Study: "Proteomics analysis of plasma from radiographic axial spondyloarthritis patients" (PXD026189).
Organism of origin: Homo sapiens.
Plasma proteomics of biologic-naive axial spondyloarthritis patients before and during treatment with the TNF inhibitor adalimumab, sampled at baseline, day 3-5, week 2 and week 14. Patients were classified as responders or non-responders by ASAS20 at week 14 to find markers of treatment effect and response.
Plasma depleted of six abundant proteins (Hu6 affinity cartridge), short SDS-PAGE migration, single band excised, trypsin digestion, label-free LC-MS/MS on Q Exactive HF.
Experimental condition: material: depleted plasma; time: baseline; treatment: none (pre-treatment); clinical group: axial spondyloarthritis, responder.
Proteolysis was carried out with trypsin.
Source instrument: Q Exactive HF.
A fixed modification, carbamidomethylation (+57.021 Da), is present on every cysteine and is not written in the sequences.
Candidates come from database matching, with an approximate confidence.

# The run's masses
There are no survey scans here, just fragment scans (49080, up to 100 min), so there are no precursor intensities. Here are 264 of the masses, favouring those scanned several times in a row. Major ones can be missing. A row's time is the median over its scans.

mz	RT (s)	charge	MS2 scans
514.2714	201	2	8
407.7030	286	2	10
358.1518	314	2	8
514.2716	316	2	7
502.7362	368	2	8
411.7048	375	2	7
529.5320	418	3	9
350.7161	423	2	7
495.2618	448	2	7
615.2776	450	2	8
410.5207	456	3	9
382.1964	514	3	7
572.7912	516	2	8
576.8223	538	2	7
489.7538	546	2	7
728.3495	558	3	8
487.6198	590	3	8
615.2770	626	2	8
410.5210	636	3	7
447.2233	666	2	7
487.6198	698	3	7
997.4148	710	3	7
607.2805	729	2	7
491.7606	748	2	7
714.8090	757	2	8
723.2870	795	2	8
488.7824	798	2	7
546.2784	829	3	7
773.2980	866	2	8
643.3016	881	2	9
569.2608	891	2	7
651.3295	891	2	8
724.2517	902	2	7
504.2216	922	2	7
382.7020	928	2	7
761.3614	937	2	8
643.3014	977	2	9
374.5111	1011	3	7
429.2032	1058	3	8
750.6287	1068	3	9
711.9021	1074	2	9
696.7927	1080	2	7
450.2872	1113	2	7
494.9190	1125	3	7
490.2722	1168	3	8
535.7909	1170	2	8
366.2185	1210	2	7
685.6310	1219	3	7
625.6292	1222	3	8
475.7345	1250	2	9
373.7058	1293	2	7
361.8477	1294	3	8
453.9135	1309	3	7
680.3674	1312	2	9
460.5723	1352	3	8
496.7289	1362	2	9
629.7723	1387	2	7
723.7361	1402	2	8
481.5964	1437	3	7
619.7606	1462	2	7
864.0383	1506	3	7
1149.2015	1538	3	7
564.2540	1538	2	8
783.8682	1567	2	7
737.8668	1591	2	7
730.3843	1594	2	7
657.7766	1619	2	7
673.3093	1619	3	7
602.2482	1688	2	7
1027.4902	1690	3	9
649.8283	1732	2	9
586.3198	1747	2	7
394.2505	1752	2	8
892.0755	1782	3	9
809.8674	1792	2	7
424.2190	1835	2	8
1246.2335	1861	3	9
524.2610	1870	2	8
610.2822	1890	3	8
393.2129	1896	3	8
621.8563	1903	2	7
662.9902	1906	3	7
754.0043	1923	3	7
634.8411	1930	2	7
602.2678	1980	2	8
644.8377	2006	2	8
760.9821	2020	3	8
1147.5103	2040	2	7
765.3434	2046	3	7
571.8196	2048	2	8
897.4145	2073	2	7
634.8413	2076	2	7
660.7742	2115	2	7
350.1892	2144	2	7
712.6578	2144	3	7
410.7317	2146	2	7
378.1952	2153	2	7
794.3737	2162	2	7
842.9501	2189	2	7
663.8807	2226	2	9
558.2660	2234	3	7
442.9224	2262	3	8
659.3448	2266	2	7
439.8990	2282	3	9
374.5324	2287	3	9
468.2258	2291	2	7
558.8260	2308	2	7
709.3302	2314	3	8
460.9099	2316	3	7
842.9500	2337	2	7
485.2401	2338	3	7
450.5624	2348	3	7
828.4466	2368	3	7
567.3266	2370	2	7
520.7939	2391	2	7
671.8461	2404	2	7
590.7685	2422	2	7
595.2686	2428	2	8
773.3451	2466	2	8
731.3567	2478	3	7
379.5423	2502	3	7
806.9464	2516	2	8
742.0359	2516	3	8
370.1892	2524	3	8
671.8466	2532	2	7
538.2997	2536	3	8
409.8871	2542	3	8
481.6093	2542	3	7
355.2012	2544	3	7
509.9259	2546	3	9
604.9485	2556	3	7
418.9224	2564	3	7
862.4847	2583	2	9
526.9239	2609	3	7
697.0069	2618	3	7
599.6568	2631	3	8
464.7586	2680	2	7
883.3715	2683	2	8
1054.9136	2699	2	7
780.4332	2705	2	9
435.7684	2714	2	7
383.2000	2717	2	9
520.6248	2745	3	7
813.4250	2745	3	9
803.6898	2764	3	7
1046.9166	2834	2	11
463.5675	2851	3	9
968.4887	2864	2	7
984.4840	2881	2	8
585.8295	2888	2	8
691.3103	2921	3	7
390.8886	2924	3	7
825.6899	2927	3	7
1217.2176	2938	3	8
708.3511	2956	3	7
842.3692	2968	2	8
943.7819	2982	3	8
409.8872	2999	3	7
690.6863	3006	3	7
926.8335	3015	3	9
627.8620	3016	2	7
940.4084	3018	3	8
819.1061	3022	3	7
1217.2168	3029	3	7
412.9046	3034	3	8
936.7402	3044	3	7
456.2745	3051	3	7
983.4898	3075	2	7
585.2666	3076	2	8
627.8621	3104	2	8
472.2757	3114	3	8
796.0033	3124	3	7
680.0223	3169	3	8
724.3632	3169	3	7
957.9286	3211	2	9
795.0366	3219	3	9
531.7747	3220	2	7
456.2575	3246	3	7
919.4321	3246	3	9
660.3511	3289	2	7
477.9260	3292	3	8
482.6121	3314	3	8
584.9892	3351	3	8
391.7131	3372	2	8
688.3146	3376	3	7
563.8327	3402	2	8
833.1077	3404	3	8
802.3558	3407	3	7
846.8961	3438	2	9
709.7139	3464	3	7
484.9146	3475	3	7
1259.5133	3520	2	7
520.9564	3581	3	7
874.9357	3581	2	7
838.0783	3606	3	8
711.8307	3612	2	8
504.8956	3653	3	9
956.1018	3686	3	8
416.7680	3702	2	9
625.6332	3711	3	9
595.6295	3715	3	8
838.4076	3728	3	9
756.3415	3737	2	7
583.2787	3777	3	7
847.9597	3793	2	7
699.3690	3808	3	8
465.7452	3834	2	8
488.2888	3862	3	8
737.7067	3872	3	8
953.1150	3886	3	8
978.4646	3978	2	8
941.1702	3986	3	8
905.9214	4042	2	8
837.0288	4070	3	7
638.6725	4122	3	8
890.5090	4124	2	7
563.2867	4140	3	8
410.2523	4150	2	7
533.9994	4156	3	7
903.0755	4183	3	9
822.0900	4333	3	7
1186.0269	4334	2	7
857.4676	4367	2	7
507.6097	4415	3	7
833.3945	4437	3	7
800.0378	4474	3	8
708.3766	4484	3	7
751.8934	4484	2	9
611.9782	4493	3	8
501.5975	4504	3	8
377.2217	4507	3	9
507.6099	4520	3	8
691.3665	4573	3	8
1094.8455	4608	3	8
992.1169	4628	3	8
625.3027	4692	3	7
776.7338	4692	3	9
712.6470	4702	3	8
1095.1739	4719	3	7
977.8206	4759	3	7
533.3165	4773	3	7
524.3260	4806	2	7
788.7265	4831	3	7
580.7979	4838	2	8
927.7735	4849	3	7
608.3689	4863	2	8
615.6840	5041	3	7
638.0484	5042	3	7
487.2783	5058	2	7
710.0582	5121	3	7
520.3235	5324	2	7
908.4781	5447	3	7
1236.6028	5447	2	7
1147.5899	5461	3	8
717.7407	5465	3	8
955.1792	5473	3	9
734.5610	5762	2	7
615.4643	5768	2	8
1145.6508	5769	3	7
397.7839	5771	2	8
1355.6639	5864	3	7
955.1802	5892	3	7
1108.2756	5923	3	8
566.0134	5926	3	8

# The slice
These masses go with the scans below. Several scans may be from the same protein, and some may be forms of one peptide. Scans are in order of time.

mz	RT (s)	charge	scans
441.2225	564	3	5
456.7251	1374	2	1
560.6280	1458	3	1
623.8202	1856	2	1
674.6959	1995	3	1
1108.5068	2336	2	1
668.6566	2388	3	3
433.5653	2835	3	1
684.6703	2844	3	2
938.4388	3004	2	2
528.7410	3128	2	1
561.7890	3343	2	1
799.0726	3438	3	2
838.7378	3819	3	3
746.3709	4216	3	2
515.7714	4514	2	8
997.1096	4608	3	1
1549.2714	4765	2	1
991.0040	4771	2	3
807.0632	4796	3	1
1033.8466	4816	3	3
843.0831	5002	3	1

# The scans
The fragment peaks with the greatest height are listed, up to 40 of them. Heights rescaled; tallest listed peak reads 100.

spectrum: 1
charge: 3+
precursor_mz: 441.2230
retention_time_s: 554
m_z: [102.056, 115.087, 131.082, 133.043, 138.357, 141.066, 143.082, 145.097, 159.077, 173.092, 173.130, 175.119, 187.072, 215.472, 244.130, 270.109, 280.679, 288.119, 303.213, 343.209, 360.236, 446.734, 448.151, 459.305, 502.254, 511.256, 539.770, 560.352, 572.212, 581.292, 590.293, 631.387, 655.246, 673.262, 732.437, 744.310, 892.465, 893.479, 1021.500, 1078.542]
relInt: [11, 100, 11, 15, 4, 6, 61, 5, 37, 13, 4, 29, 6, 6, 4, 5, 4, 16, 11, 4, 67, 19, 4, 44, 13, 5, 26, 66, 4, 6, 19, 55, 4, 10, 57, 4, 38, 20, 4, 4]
Peaks accounted for: 175.119 = y1 +R, 303.213 = y2 +K, 360.236 = y3 +G, 459.305 = y4 +V, 560.352 = y5 +T, 280.679 = y5 2+, 631.387 = y6 +A, 732.437 = y7 +T, 892.465 = y8 +C, 446.734 = y8 2+, 1021.500 = y9 +E, 511.256 = y9 2+, 1078.542 = y10 +G, 539.770 = y10 2+, 590.293 = y11 2+ +T, 143.082 = b2 +AA, 244.130 = b3 +T, 343.209 = y3-NH3, 502.254 = y9-H2O 2+, 581.292 = y11-H2O 2+, 572.212 = b6-H2O, 673.262 = b7-H2O, 744.310 = b8-H2O, 115.087 = a2, 131.082 = TG-CO internal, 141.066 = TG-H2O internal, 145.097 = AT-CO internal, 159.077 = TG internal, 173.092 = AT internal, 187.072 = GE internal, 270.109 = TGE-H2O internal, 288.119 = TGE internal, 448.151 = TGEC internal, 102.056 = imm(E), 133.043 = imm(C(cam))
Best candidate: AATGECTATVGKR
How sure: near certain

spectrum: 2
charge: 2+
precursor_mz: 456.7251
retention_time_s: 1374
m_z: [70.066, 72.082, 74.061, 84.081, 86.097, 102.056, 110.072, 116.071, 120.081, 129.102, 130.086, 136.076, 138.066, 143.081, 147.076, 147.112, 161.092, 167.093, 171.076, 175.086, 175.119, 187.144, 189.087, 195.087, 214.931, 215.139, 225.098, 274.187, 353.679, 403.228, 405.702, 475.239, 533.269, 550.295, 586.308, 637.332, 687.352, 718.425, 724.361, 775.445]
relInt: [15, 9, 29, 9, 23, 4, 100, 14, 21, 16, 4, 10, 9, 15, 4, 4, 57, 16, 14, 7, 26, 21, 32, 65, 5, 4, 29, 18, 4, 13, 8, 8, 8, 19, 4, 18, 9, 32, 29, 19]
Peaks accounted for: 175.119 = y1 +R, 274.187 = y2 +V, 403.228 = y3 +E, 550.295 = y4 +F, 637.332 = y5 +S, 724.361 = y6 +S, 189.087 = b2 +TS, 533.269 = y4-NH3, 353.679 = y6-H2O 2+, 171.076 = b2-H2O, 74.061 = a1, 161.092 = a2, 72.082 = imm(V), 102.056 = imm(E), 120.081 = imm(F)
Best candidate: TSSSFEVR
How sure: near certain

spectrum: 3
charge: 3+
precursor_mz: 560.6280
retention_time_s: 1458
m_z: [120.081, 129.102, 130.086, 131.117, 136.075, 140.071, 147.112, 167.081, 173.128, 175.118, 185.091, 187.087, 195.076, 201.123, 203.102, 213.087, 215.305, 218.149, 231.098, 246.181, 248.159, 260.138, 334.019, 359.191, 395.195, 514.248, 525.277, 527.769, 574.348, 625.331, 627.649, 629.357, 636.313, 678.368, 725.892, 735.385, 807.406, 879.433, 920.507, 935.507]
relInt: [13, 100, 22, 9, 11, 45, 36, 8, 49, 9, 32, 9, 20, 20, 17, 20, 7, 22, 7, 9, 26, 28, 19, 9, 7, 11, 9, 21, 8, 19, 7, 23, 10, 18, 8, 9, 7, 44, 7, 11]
Peaks accounted for: 147.112 = y1 +K, 248.159 = y2 +T, 678.368 = y6, 807.406 = y7 +E, 935.507 = y8 +K, 525.277 = y9 2+ +N, 625.331 = y11 2+ +TV, 231.098 = b2 +ET, 129.102 = y1-H2O, 130.086 = y1-NH3, 359.191 = y3-H2O, 395.195 = y7-H2O 2+, 213.087 = b2-H2O, 514.248 = b5-H2O, 203.102 = a2
Best candidate: ETSLTVNKETTVETK
How sure: near certain

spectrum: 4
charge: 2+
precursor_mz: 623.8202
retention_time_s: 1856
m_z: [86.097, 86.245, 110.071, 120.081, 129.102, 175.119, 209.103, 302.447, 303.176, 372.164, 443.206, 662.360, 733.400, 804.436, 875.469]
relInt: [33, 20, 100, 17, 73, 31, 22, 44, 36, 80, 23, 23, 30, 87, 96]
Peaks accounted for: 175.119 = y1 +R, 303.176 = y3 +AG, 662.360 = y6 +YVP, 733.400 = y7 +A, 804.436 = y8 +A, 875.469 = y9 +A, 372.164 = b3 +SFH, 443.206 = b4 +A, 209.103 = HA internal, 110.071 = imm(H), 120.081 = imm(F)
Best candidate: SFHAAAYVPAGR
How sure: near certain

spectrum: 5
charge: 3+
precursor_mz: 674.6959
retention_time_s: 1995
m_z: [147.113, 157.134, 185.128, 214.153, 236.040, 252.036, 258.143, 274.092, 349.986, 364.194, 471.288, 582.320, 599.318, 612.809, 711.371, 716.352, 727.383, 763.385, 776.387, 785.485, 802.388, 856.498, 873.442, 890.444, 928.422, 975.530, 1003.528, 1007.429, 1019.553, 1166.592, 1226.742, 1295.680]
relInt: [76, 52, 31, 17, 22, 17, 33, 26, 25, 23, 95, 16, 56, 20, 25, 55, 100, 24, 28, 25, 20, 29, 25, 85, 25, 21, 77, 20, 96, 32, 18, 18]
Peaks accounted for: 147.113 = y1 +K, 471.288 = y4 +PVQ, 856.498 = y7 +KQE, 1019.553 = y8 +Y, 1295.680 = y10 +YI, 599.318 = b6, 727.383 = b7 +Q, 364.194 = b7 2+, 890.444 = b8 +Y, 1003.528 = b9 +I, 1166.592 = b10 +Y, 776.387 = b13 2+ +KQE, 258.143 = y2-NH3, 582.320 = y5-H2O, 711.371 = y6-NH3, 975.530 = a9
Best candidate: RGGSIQQYIYKQEPVQK
How sure: very likely

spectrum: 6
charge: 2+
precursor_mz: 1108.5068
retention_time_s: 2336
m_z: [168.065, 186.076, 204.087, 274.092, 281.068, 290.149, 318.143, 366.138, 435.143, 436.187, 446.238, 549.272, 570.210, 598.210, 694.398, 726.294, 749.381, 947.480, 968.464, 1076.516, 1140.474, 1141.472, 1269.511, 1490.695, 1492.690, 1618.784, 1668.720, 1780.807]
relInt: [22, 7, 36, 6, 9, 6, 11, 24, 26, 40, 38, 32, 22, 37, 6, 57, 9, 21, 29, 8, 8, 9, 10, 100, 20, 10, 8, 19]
Peaks accounted for: no assignments
Best candidate: none found

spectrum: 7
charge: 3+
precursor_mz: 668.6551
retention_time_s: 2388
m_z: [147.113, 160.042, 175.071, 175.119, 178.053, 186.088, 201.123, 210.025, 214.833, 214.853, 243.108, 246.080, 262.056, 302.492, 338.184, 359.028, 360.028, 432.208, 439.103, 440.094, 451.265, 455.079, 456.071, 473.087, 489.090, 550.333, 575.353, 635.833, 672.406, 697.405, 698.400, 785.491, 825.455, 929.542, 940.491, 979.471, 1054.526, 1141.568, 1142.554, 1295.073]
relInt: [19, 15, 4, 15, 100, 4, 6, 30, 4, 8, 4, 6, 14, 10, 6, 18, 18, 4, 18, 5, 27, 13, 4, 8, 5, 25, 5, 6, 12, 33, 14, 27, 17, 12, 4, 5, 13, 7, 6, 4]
Peaks accounted for: 175.119 = y1 +R, 338.184 = y2 +Y, 451.265 = y3 +L, 550.333 = y4 +V, 697.405 = y5 +F, 825.455 = y6 +Q, 940.491 = y7 +N(deam), 1054.526 = y8 +N, 1141.568 = y9 +S, 432.208 = b7 2+
Best candidate: KYNSQNQSNN(deam)QFVLYR
How sure: very likely
Other candidates: KYNSQNQSNNQ(deam)FVLYR (long shot)
The doubt is over which residue is modified.

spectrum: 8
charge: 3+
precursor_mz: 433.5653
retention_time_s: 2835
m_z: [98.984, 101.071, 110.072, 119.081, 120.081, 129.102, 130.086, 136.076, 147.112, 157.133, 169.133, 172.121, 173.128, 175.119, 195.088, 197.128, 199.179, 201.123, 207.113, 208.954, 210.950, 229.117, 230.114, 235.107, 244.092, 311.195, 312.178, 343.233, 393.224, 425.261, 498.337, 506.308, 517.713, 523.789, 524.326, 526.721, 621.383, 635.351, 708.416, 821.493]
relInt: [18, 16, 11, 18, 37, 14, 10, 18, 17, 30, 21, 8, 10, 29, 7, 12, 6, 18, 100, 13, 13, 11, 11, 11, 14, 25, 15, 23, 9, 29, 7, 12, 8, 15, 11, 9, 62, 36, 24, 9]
Peaks accounted for: 175.119 = y1 +R, 312.178 = y2 +H, 425.261 = y3 +I, 524.326 = y4 +V, 621.383 = y5 +P, 311.195 = y5 2+, 708.416 = y6 +S, 821.493 = y7 +L, 235.107 = b2 +SF, 523.789 = y9-H2O 2+, 207.113 = a2, 169.133 = PV-CO internal, 173.128 = LS-CO internal, 197.128 = PV internal, 201.123 = LS internal, 229.117 = DL internal, 244.092 = QD internal, 101.071 = imm(Q), 110.072 = imm(H), 120.081 = imm(F)
Best candidate: SFQDLSPVIHR
How sure: near certain

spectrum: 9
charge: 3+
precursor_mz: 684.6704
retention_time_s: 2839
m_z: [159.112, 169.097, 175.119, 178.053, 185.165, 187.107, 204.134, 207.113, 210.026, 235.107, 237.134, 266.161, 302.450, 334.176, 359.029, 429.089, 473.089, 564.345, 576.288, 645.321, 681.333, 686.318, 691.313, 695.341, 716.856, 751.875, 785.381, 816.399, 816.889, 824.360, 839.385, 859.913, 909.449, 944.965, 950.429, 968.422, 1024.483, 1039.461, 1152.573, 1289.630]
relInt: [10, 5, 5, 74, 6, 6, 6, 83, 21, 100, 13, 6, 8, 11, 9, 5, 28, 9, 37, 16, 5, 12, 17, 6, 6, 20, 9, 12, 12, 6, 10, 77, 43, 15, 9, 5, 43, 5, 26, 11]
Peaks accounted for: 175.119 = y1 +R, 576.288 = y5, 691.313 = y6 +D, 1024.483 = y9 +YGI, 1152.573 = y10 +K, 1289.630 = y11 +H, 645.321 = y11 2+, 751.875 = y14 2+ +AAA, 816.399 = y15 2+ +E, 859.913 = y16 2+ +S, 909.449 = y17 2+ +V, 944.965 = y18 2+ +A, 235.107 = b2 +YA, 334.176 = b3 +V, 207.113 = a2, 159.112 = VS-CO internal, 169.097 = VS-H2O internal, 187.107 = VS internal, 266.161 = HK internal
Best candidate: YAVSEAAAHKYGIDWASGR
How sure: near certain

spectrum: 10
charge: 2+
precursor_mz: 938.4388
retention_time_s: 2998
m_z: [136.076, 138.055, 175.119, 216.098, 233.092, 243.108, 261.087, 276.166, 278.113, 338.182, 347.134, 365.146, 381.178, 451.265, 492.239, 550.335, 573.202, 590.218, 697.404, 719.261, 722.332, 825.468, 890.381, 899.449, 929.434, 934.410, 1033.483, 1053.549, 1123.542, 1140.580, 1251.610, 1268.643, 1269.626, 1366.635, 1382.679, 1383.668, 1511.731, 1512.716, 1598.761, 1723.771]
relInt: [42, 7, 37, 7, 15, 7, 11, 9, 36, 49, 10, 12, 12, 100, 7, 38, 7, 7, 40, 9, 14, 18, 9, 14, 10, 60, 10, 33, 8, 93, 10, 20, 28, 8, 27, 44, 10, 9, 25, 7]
Against scan 7, this peptide measures about 128.08 Da lighter. Recurring here: that scan's y1, y2, y3, y4, y5 and y6.
Peaks accounted for: 175.119 = y1 +R, 338.182 = y2 +Y, 451.265 = y3 +L, 550.335 = y4 +V, 697.404 = y5 +F, 825.468 = y6 +Q, 1053.549 = y8 +NN, 1140.580 = y9 +S, 1269.626 = y10 +Q(deam), 1383.668 = y11 +N, 1511.731 = y12 +Q, 1598.761 = y13 +S, 278.113 = b2 +YN, 365.146 = b3 +S, 1123.542 = y9-NH3, 1251.610 = y10-H2O, 1366.635 = y11-NH3, 261.087 = b2-NH3, 347.134 = b3-H2O, 590.218 = b5-NH3, 719.261 = b6-NH3, 929.434 = p-H2O 2+, 216.098 = SQ internal, 243.108 = QN internal, 136.076 = imm(Y)
Best candidate: YNSQNQ(deam)SNNQFVLYR
How sure: likely
Other candidates: YNSQN(deam)QSNNQFVLYR (long shot); YNSQ(deam)NQSNNQFVLYR (long shot)
The doubt is over which residue is modified.

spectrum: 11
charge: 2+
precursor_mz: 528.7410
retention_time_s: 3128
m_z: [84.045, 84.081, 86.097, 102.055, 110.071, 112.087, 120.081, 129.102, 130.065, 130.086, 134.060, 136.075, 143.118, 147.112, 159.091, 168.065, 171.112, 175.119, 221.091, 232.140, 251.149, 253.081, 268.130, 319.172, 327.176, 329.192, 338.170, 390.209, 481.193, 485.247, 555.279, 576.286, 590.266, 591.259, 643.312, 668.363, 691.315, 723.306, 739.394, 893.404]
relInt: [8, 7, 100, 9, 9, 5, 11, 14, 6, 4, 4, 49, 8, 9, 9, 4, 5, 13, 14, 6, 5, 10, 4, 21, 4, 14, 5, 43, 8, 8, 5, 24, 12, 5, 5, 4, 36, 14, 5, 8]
Peaks accounted for: no assignments
Best candidate: none found

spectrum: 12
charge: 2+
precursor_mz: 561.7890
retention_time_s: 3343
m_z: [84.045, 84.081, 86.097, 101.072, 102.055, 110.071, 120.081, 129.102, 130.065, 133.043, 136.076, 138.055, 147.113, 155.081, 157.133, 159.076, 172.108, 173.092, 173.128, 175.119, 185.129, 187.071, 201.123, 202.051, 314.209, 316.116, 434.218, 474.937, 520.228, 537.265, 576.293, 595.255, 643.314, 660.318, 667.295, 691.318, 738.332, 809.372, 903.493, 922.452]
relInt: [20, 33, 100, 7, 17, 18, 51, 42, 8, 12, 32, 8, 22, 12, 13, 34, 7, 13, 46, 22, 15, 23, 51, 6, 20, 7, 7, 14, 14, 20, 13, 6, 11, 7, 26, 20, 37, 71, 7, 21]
Peaks accounted for: 175.119 = y1 +R, 520.228 = y4 +CGQ, 667.295 = y5 +F, 738.332 = y6 +A, 809.372 = y7 +A, 922.452 = y8 +I, 201.123 = b2 +SL, 314.209 = b3 +I, 173.128 = a2, 157.133 = IA-CO internal, 185.129 = IA internal, 84.045 = imm(Q-NH3), 86.097 = imm(L/I), 101.072 = imm(Q), 120.081 = imm(F), 133.043 = imm(C(cam))
Best candidate: SLIAAFCGQR
How sure: near certain

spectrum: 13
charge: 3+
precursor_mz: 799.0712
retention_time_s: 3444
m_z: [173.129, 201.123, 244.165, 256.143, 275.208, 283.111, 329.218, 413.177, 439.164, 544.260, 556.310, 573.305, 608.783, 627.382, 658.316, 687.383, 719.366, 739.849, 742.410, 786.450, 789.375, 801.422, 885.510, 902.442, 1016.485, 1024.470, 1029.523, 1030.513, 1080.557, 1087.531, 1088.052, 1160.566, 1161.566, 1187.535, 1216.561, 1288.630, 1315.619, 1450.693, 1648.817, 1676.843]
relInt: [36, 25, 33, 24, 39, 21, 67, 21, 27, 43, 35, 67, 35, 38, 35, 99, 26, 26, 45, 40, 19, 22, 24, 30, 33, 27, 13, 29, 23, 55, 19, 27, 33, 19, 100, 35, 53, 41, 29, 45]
Peaks accounted for: no assignments
Best candidate: unidentified

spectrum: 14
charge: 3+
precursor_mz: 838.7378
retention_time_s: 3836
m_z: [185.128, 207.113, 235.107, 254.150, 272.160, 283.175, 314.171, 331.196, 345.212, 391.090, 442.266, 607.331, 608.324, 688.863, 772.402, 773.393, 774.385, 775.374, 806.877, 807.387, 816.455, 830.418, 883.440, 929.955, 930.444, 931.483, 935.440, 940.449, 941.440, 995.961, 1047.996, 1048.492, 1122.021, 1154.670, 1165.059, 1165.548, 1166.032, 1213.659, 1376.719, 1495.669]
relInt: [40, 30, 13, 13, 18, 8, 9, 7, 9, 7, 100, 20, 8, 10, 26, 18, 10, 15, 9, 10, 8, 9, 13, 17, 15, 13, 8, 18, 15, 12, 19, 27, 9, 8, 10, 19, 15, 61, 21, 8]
Peaks accounted for: 345.212 = y3 +PTK, 442.266 = y4 +P, 816.455 = y7 +FVQ, 931.483 = y8 +D, 1213.659 = y11 +PGK, 607.331 = y11 2+, 1376.719 = y12 +Y, 688.863 = y12 2+, 940.449 = y16 2+, 1047.996 = y18 2+ +SQ, 185.128 = b2 +IA, 272.160 = b3 +S, 995.961 = y17-NH3 2+, 254.150 = b3-H2O, 207.113 = SF-CO internal, 235.107 = SF internal, 283.175 = PGK internal, 391.090 = N(deam)CD internal, 1048.492 = y18 2+ M+1
Best candidate: IASFSQN(deam)CDIYPGKDFVQPPTK as its M+1 isotope
How sure: likely
Other candidates: IASFSQ(deam)N(deam)CDIYPGKDFVQPPTK (long shot)
Deamidation and a 13C precursor both add about 1 Da.

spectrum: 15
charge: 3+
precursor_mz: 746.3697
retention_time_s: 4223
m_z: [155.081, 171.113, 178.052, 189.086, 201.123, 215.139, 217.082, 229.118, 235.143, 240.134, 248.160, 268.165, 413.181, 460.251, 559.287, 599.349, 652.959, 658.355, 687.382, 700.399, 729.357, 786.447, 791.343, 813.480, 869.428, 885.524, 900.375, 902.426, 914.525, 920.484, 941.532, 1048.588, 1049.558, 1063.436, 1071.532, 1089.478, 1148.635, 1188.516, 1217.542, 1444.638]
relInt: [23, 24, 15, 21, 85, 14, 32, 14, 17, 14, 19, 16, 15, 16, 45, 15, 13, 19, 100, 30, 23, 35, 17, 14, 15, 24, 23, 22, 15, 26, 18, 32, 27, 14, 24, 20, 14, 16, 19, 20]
Peaks accounted for: 687.382 = y5, 786.447 = y6 +V, 885.524 = y7 +V, 1048.588 = y8 +Y, 869.428 = y14 2+, 171.113 = b2 +LG, 1188.516 = b11, 413.181 = PWE internal
Best candidate: LGQSLDCN(deam)AEVYVVPWEKK as its M+1 isotope
How sure: likely
Other candidates: LGQ(deam)SLDCNAEVYVVPWEKK as its M+1 isotope (long shot)

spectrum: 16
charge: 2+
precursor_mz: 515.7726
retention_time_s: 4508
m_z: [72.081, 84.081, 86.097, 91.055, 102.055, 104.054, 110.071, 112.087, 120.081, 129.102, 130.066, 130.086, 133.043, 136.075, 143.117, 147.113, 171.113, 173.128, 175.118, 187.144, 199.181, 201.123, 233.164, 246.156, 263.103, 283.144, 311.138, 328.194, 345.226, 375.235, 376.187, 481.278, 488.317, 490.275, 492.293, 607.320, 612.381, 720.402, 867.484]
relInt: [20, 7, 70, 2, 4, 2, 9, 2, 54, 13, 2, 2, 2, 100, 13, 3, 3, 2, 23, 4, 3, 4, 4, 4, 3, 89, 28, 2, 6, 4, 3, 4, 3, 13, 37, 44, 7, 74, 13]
Peaks accounted for: 175.118 = y1 +R, 246.156 = y2 +A, 345.226 = y3 +V, 492.293 = y4 +F, 607.320 = y5 +D, 720.402 = y6 +I, 311.138 = b2 +YF, 328.194 = y3-NH3, 283.144 = a2, 143.117 = VA-CO internal, 171.113 = VA internal, 263.103 = DF internal, 376.187 = FID internal, 72.081 = imm(V), 86.097 = imm(L/I), 112.087 = imm(R-NH3), 120.081 = imm(F), 136.075 = imm(Y)
Best candidate: YFIDFVAR
How sure: near certain

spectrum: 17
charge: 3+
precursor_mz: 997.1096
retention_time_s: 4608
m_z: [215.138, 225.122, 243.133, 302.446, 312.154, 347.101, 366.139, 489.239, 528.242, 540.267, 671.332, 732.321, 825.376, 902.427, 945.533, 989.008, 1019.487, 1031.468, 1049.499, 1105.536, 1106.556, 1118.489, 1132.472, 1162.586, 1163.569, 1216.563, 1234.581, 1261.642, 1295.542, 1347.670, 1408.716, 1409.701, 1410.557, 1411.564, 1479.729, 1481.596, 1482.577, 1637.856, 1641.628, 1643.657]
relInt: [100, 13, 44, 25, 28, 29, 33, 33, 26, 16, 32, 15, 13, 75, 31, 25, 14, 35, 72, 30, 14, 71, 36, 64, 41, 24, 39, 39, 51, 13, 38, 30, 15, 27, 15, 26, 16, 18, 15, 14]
Peaks accounted for: 540.267 = y4, 902.427 = y7 +NTF, 1031.468 = y8 +E, 243.133 = b2 +EL, 225.122 = b2-H2O, 312.154 = b3-H2O, 215.138 = a2, 347.101 = CAD internal
Best candidate: ELSSFIQ(deam)KGQ(deam)ELCADYSENTFTEYK
How sure: long shot
Other candidates: ELSSFIQ(deam)KGQELCADYSENTFTEYK as its M+1 isotope (long shot); ELSSFIQKGQ(deam)ELCADYSENTFTEYK as its M+1 isotope (long shot)
Deamidation and a 13C precursor both add about 1 Da.

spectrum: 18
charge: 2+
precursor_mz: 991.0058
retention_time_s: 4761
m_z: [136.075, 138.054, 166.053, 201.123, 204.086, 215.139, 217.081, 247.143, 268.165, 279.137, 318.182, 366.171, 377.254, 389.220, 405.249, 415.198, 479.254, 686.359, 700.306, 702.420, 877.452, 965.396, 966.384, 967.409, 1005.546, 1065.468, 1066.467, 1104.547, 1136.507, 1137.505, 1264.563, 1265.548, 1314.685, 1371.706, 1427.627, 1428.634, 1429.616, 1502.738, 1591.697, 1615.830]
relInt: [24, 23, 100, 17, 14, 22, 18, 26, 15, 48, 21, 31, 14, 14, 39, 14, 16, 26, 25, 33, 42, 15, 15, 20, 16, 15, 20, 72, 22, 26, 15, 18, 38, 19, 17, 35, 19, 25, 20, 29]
Peaks accounted for: 166.053 = y1 +M(ox), 279.137 = y2 +L, 366.171 = y3 +S, 479.254 = y4 +I, 877.452 = y8, 405.249 = b3 +KIY, 702.420 = b6 +PTV, 1104.547 = b9 +NCQ, 1314.685 = b11 +PL, 1371.706 = b12 +G, 686.359 = b12 2+, 1502.738 = b13 +M, 1615.830 = b14 +I, 215.139 = y2-CH4SO, 377.254 = a3, 201.123 = TV internal, 268.165 = PLG internal, 700.306 = PTVNCQ internal, 136.075 = imm(Y)
Best candidate: KIYPTVNCQPLGMISLM(ox)
How sure: near certain

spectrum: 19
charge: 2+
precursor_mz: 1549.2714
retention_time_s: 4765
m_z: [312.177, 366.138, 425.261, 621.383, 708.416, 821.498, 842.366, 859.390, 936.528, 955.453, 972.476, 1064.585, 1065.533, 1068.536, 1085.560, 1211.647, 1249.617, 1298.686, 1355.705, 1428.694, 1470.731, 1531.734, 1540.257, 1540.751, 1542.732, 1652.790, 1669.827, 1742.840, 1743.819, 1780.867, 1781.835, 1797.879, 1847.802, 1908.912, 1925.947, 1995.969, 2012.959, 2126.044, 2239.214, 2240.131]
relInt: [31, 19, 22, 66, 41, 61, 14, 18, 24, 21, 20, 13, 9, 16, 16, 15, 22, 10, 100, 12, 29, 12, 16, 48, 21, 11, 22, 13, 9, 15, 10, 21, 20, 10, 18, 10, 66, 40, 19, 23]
Against scan 8, this peptide measures about 1798.85 Da heavier. Shared peaks include that scan's y2, y3, y5, y6 and y7.
Peaks accounted for: 312.177 = y2 +HR, 425.261 = y3 +I, 621.383 = y5 +PV, 708.416 = y6 +S, 821.498 = y7 +L, 936.528 = y8 +D, 1064.585 = y9 +Q, 1211.647 = y10 +F, 1298.686 = y11 +S, 1355.705 = y12 +G, 1470.731 = y13 +D, 1669.827 = y15 +QA, 1797.879 = y16 +Q, 1925.947 = y17 +Q, 2012.959 = y18 +S, 2126.044 = y19 +L, 859.390 = b7, 972.476 = b8 +L, 1085.560 = b9 +L, 1428.694 = b12 +SQQ, 1742.840 = b15 +QAD, 1652.790 = y15-NH3, 1780.867 = y16-NH3, 1908.912 = y17-NH3, 1995.969 = y18-NH3, 842.366 = b7-NH3, 955.453 = b8-NH3, 1068.536 = b9-NH3, 1781.835 = b16-H2O, 1540.257 = p-H2O 2+, 1540.751 = p-NH3 2+
Best candidate: LQETSNWLLSQQQADGSFQDLSPVIHR
How sure: near certain

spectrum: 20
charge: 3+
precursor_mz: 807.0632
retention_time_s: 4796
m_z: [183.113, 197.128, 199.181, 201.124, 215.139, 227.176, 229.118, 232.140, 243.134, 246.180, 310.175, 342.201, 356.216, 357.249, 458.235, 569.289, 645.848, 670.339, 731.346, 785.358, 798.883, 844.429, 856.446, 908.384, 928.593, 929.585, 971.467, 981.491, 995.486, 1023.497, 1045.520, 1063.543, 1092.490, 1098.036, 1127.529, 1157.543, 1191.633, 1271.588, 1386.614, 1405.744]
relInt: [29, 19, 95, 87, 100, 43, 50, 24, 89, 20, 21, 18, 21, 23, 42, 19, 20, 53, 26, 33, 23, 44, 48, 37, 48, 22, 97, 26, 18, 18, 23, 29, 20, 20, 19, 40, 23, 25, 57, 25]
Peaks accounted for: 232.140 = y2 +GR, 458.235 = y4 +PE, 731.346 = y6 +CL, 844.429 = y7 +L, 981.491 = y8 +H, 243.134 = b2 +EL, 356.216 = b3 +L, 1127.529 = y9-NH3, 215.139 = a2
Best candidate: ELLSQGATLSGW(diox)YHLCLPEGR
How sure: long shot

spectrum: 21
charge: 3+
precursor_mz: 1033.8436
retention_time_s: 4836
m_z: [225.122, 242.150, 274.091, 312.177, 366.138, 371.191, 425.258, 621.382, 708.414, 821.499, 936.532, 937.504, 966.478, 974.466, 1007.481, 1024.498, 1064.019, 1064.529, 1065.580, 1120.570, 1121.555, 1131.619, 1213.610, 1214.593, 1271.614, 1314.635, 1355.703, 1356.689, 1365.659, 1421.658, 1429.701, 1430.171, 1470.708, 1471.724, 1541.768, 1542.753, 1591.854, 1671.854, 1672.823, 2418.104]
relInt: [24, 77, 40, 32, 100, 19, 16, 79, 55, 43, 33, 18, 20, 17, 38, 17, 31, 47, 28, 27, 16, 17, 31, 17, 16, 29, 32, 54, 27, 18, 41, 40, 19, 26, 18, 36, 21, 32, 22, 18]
Relative to scan 19, the neutral mass is about 1.98 Da heavier. Recurring here: scan 19's y2, y3, y5, y6, y7 and y8.
Peaks accounted for: 312.177 = y2 +HR, 425.258 = y3 +I, 621.382 = y5 +PV, 708.414 = y6 +S, 821.499 = y7 +L, 936.532 = y8 +D, 1065.580 = y9 +Q(deam), 1356.689 = y12 +GSF, 1471.724 = y13 +D, 1542.753 = y14 +A, 1007.481 = y18 2+, 1064.019 = y19 2+ +L, 1120.570 = y20 2+ +L, 1213.610 = y21 2+ +W, 1314.635 = y23 2+ +SN(deam), 242.150 = b2 +LQ, 371.191 = b3 +E, 1429.701 = b12, 225.122 = b2-NH3, 1064.529 = y19 2+ M+1
Best candidate: LQETSN(deam)WLLSQQQADGSFQ(deam)DLSPVIHR
How sure: toss-up
Other candidates: LQETSNWLLSQQQADGSFQ(deam)DLSPVIHR as its M+1 isotope (toss-up)
Deamidation and a 13C precursor both add about 1 Da.

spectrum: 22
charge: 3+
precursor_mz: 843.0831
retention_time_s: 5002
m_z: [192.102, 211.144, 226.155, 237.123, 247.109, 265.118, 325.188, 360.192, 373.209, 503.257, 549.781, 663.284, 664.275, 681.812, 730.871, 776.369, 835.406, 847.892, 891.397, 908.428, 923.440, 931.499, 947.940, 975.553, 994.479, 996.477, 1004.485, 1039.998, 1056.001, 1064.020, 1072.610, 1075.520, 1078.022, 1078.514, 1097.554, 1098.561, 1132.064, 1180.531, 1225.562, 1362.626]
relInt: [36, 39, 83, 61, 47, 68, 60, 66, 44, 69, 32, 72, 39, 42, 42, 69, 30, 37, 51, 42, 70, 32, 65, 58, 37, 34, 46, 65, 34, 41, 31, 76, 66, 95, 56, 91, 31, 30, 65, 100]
Peaks accounted for: 996.477 = y9, 847.892 = y15 2+, 891.397 = y16 2+ +S, 947.940 = y17 2+ +L, 1004.485 = y18 2+ +L, 1039.998 = y19 2+ +A, 1075.520 = y20 2+ +A, 1132.064 = y21 2+ +I, 265.118 = b2 +YT, 247.109 = b2-H2O, 360.192 = b3-H2O, 237.123 = a2, 373.209 = TTAV internal
Best candidate: YTIAALLSPYSYSTTAVVTNPKE, carrying a potassium ion in place of a proton (+37.956 Da) at an undetermined site
How sure: toss-up

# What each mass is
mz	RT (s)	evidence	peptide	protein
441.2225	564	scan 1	AATGECTATVGKR	KNG1
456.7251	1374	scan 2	TSSSFEVR	SHBG
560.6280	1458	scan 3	ETSLTVNKETTVETK	PRG4
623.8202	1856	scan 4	SFHAAAYVPAGR	MEGF8
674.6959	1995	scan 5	RGGSIQQYIYKQEPVQK	PRG4
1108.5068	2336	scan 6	not assigned	-
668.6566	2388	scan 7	KYNSQNQSNN(deam)QFVLYR (site uncertain)	KNG1
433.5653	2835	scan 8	SFQDLSPVIHR	C4B
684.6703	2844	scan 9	YAVSEAAAHKYGIDWASGR	FCN3
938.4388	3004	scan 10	YNSQNQ(deam)SNNQFVLYR (site uncertain)	KNG1
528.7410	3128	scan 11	not assigned	-
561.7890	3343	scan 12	SLIAAFCGQR	MEGF8
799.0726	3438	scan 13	not assigned	-
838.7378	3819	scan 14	IASFSQN(deam)CDIYPGKDFVQPPTK as its M+1 isotope (uncertain)	KNG1
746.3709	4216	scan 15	LGQSLDCN(deam)AEVYVVPWEKK as its M+1 isotope (uncertain)	KNG1
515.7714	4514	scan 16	YFIDFVAR	KNG1
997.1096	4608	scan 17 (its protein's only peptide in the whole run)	ELSSFIQ(deam)KGQ(deam)ELCADYSENTFTEYK (only a guess)	GC of Bos taurus, a contaminant, if the peptide is right (rests on one peptide)
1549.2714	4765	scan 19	LQETSNWLLSQQQADGSFQDLSPVIHR	C4B
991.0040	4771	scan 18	KIYPTVNCQPLGMISLM(ox)	KNG1
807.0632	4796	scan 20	ELLSQGATLSGW(diox)YHLCLPEGR (only a guess)	FCN3, if the peptide is right
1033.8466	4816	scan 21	LQETSN(deam)WLLSQQQADGSFQ(deam)DLSPVIHR (uncertain)	C4B
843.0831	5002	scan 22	YTIAALLSPYSYSTTAVVTNPKE, carrying a potassium ion in place of a proton (+37.956 Da) at an undetermined site (only a guess)	TTR, if the peptide is right

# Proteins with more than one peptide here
- Scans 1, 7, 10, 14, 15, 16 and 18: 7 peptides of Kininogen-1 (KNG1, P01042). These scans cover residues 43-58, 102-114, 241-262, 317-324 and 345-379 of its 644 residues.
- Scans 3 and 5: 2 peptides of Proteoglycan 4 (PRG4, Q92954). These scans cover residues 273-287 and 1264-1280 of its 1404 residues.
- Scans 4 and 12: 2 peptides of Multiple epidermal growth factor-like domains protein 8 (MEGF8, Q7Z7M0). These scans cover residues 1361-1370 and 1567-1578 of its 2845 residues.
- Scans 8, 19 and 21: 2 peptides of Complement C4-B (C4B, P0C0L5). These scans cover residues 1100-1126 of its 1744 residues.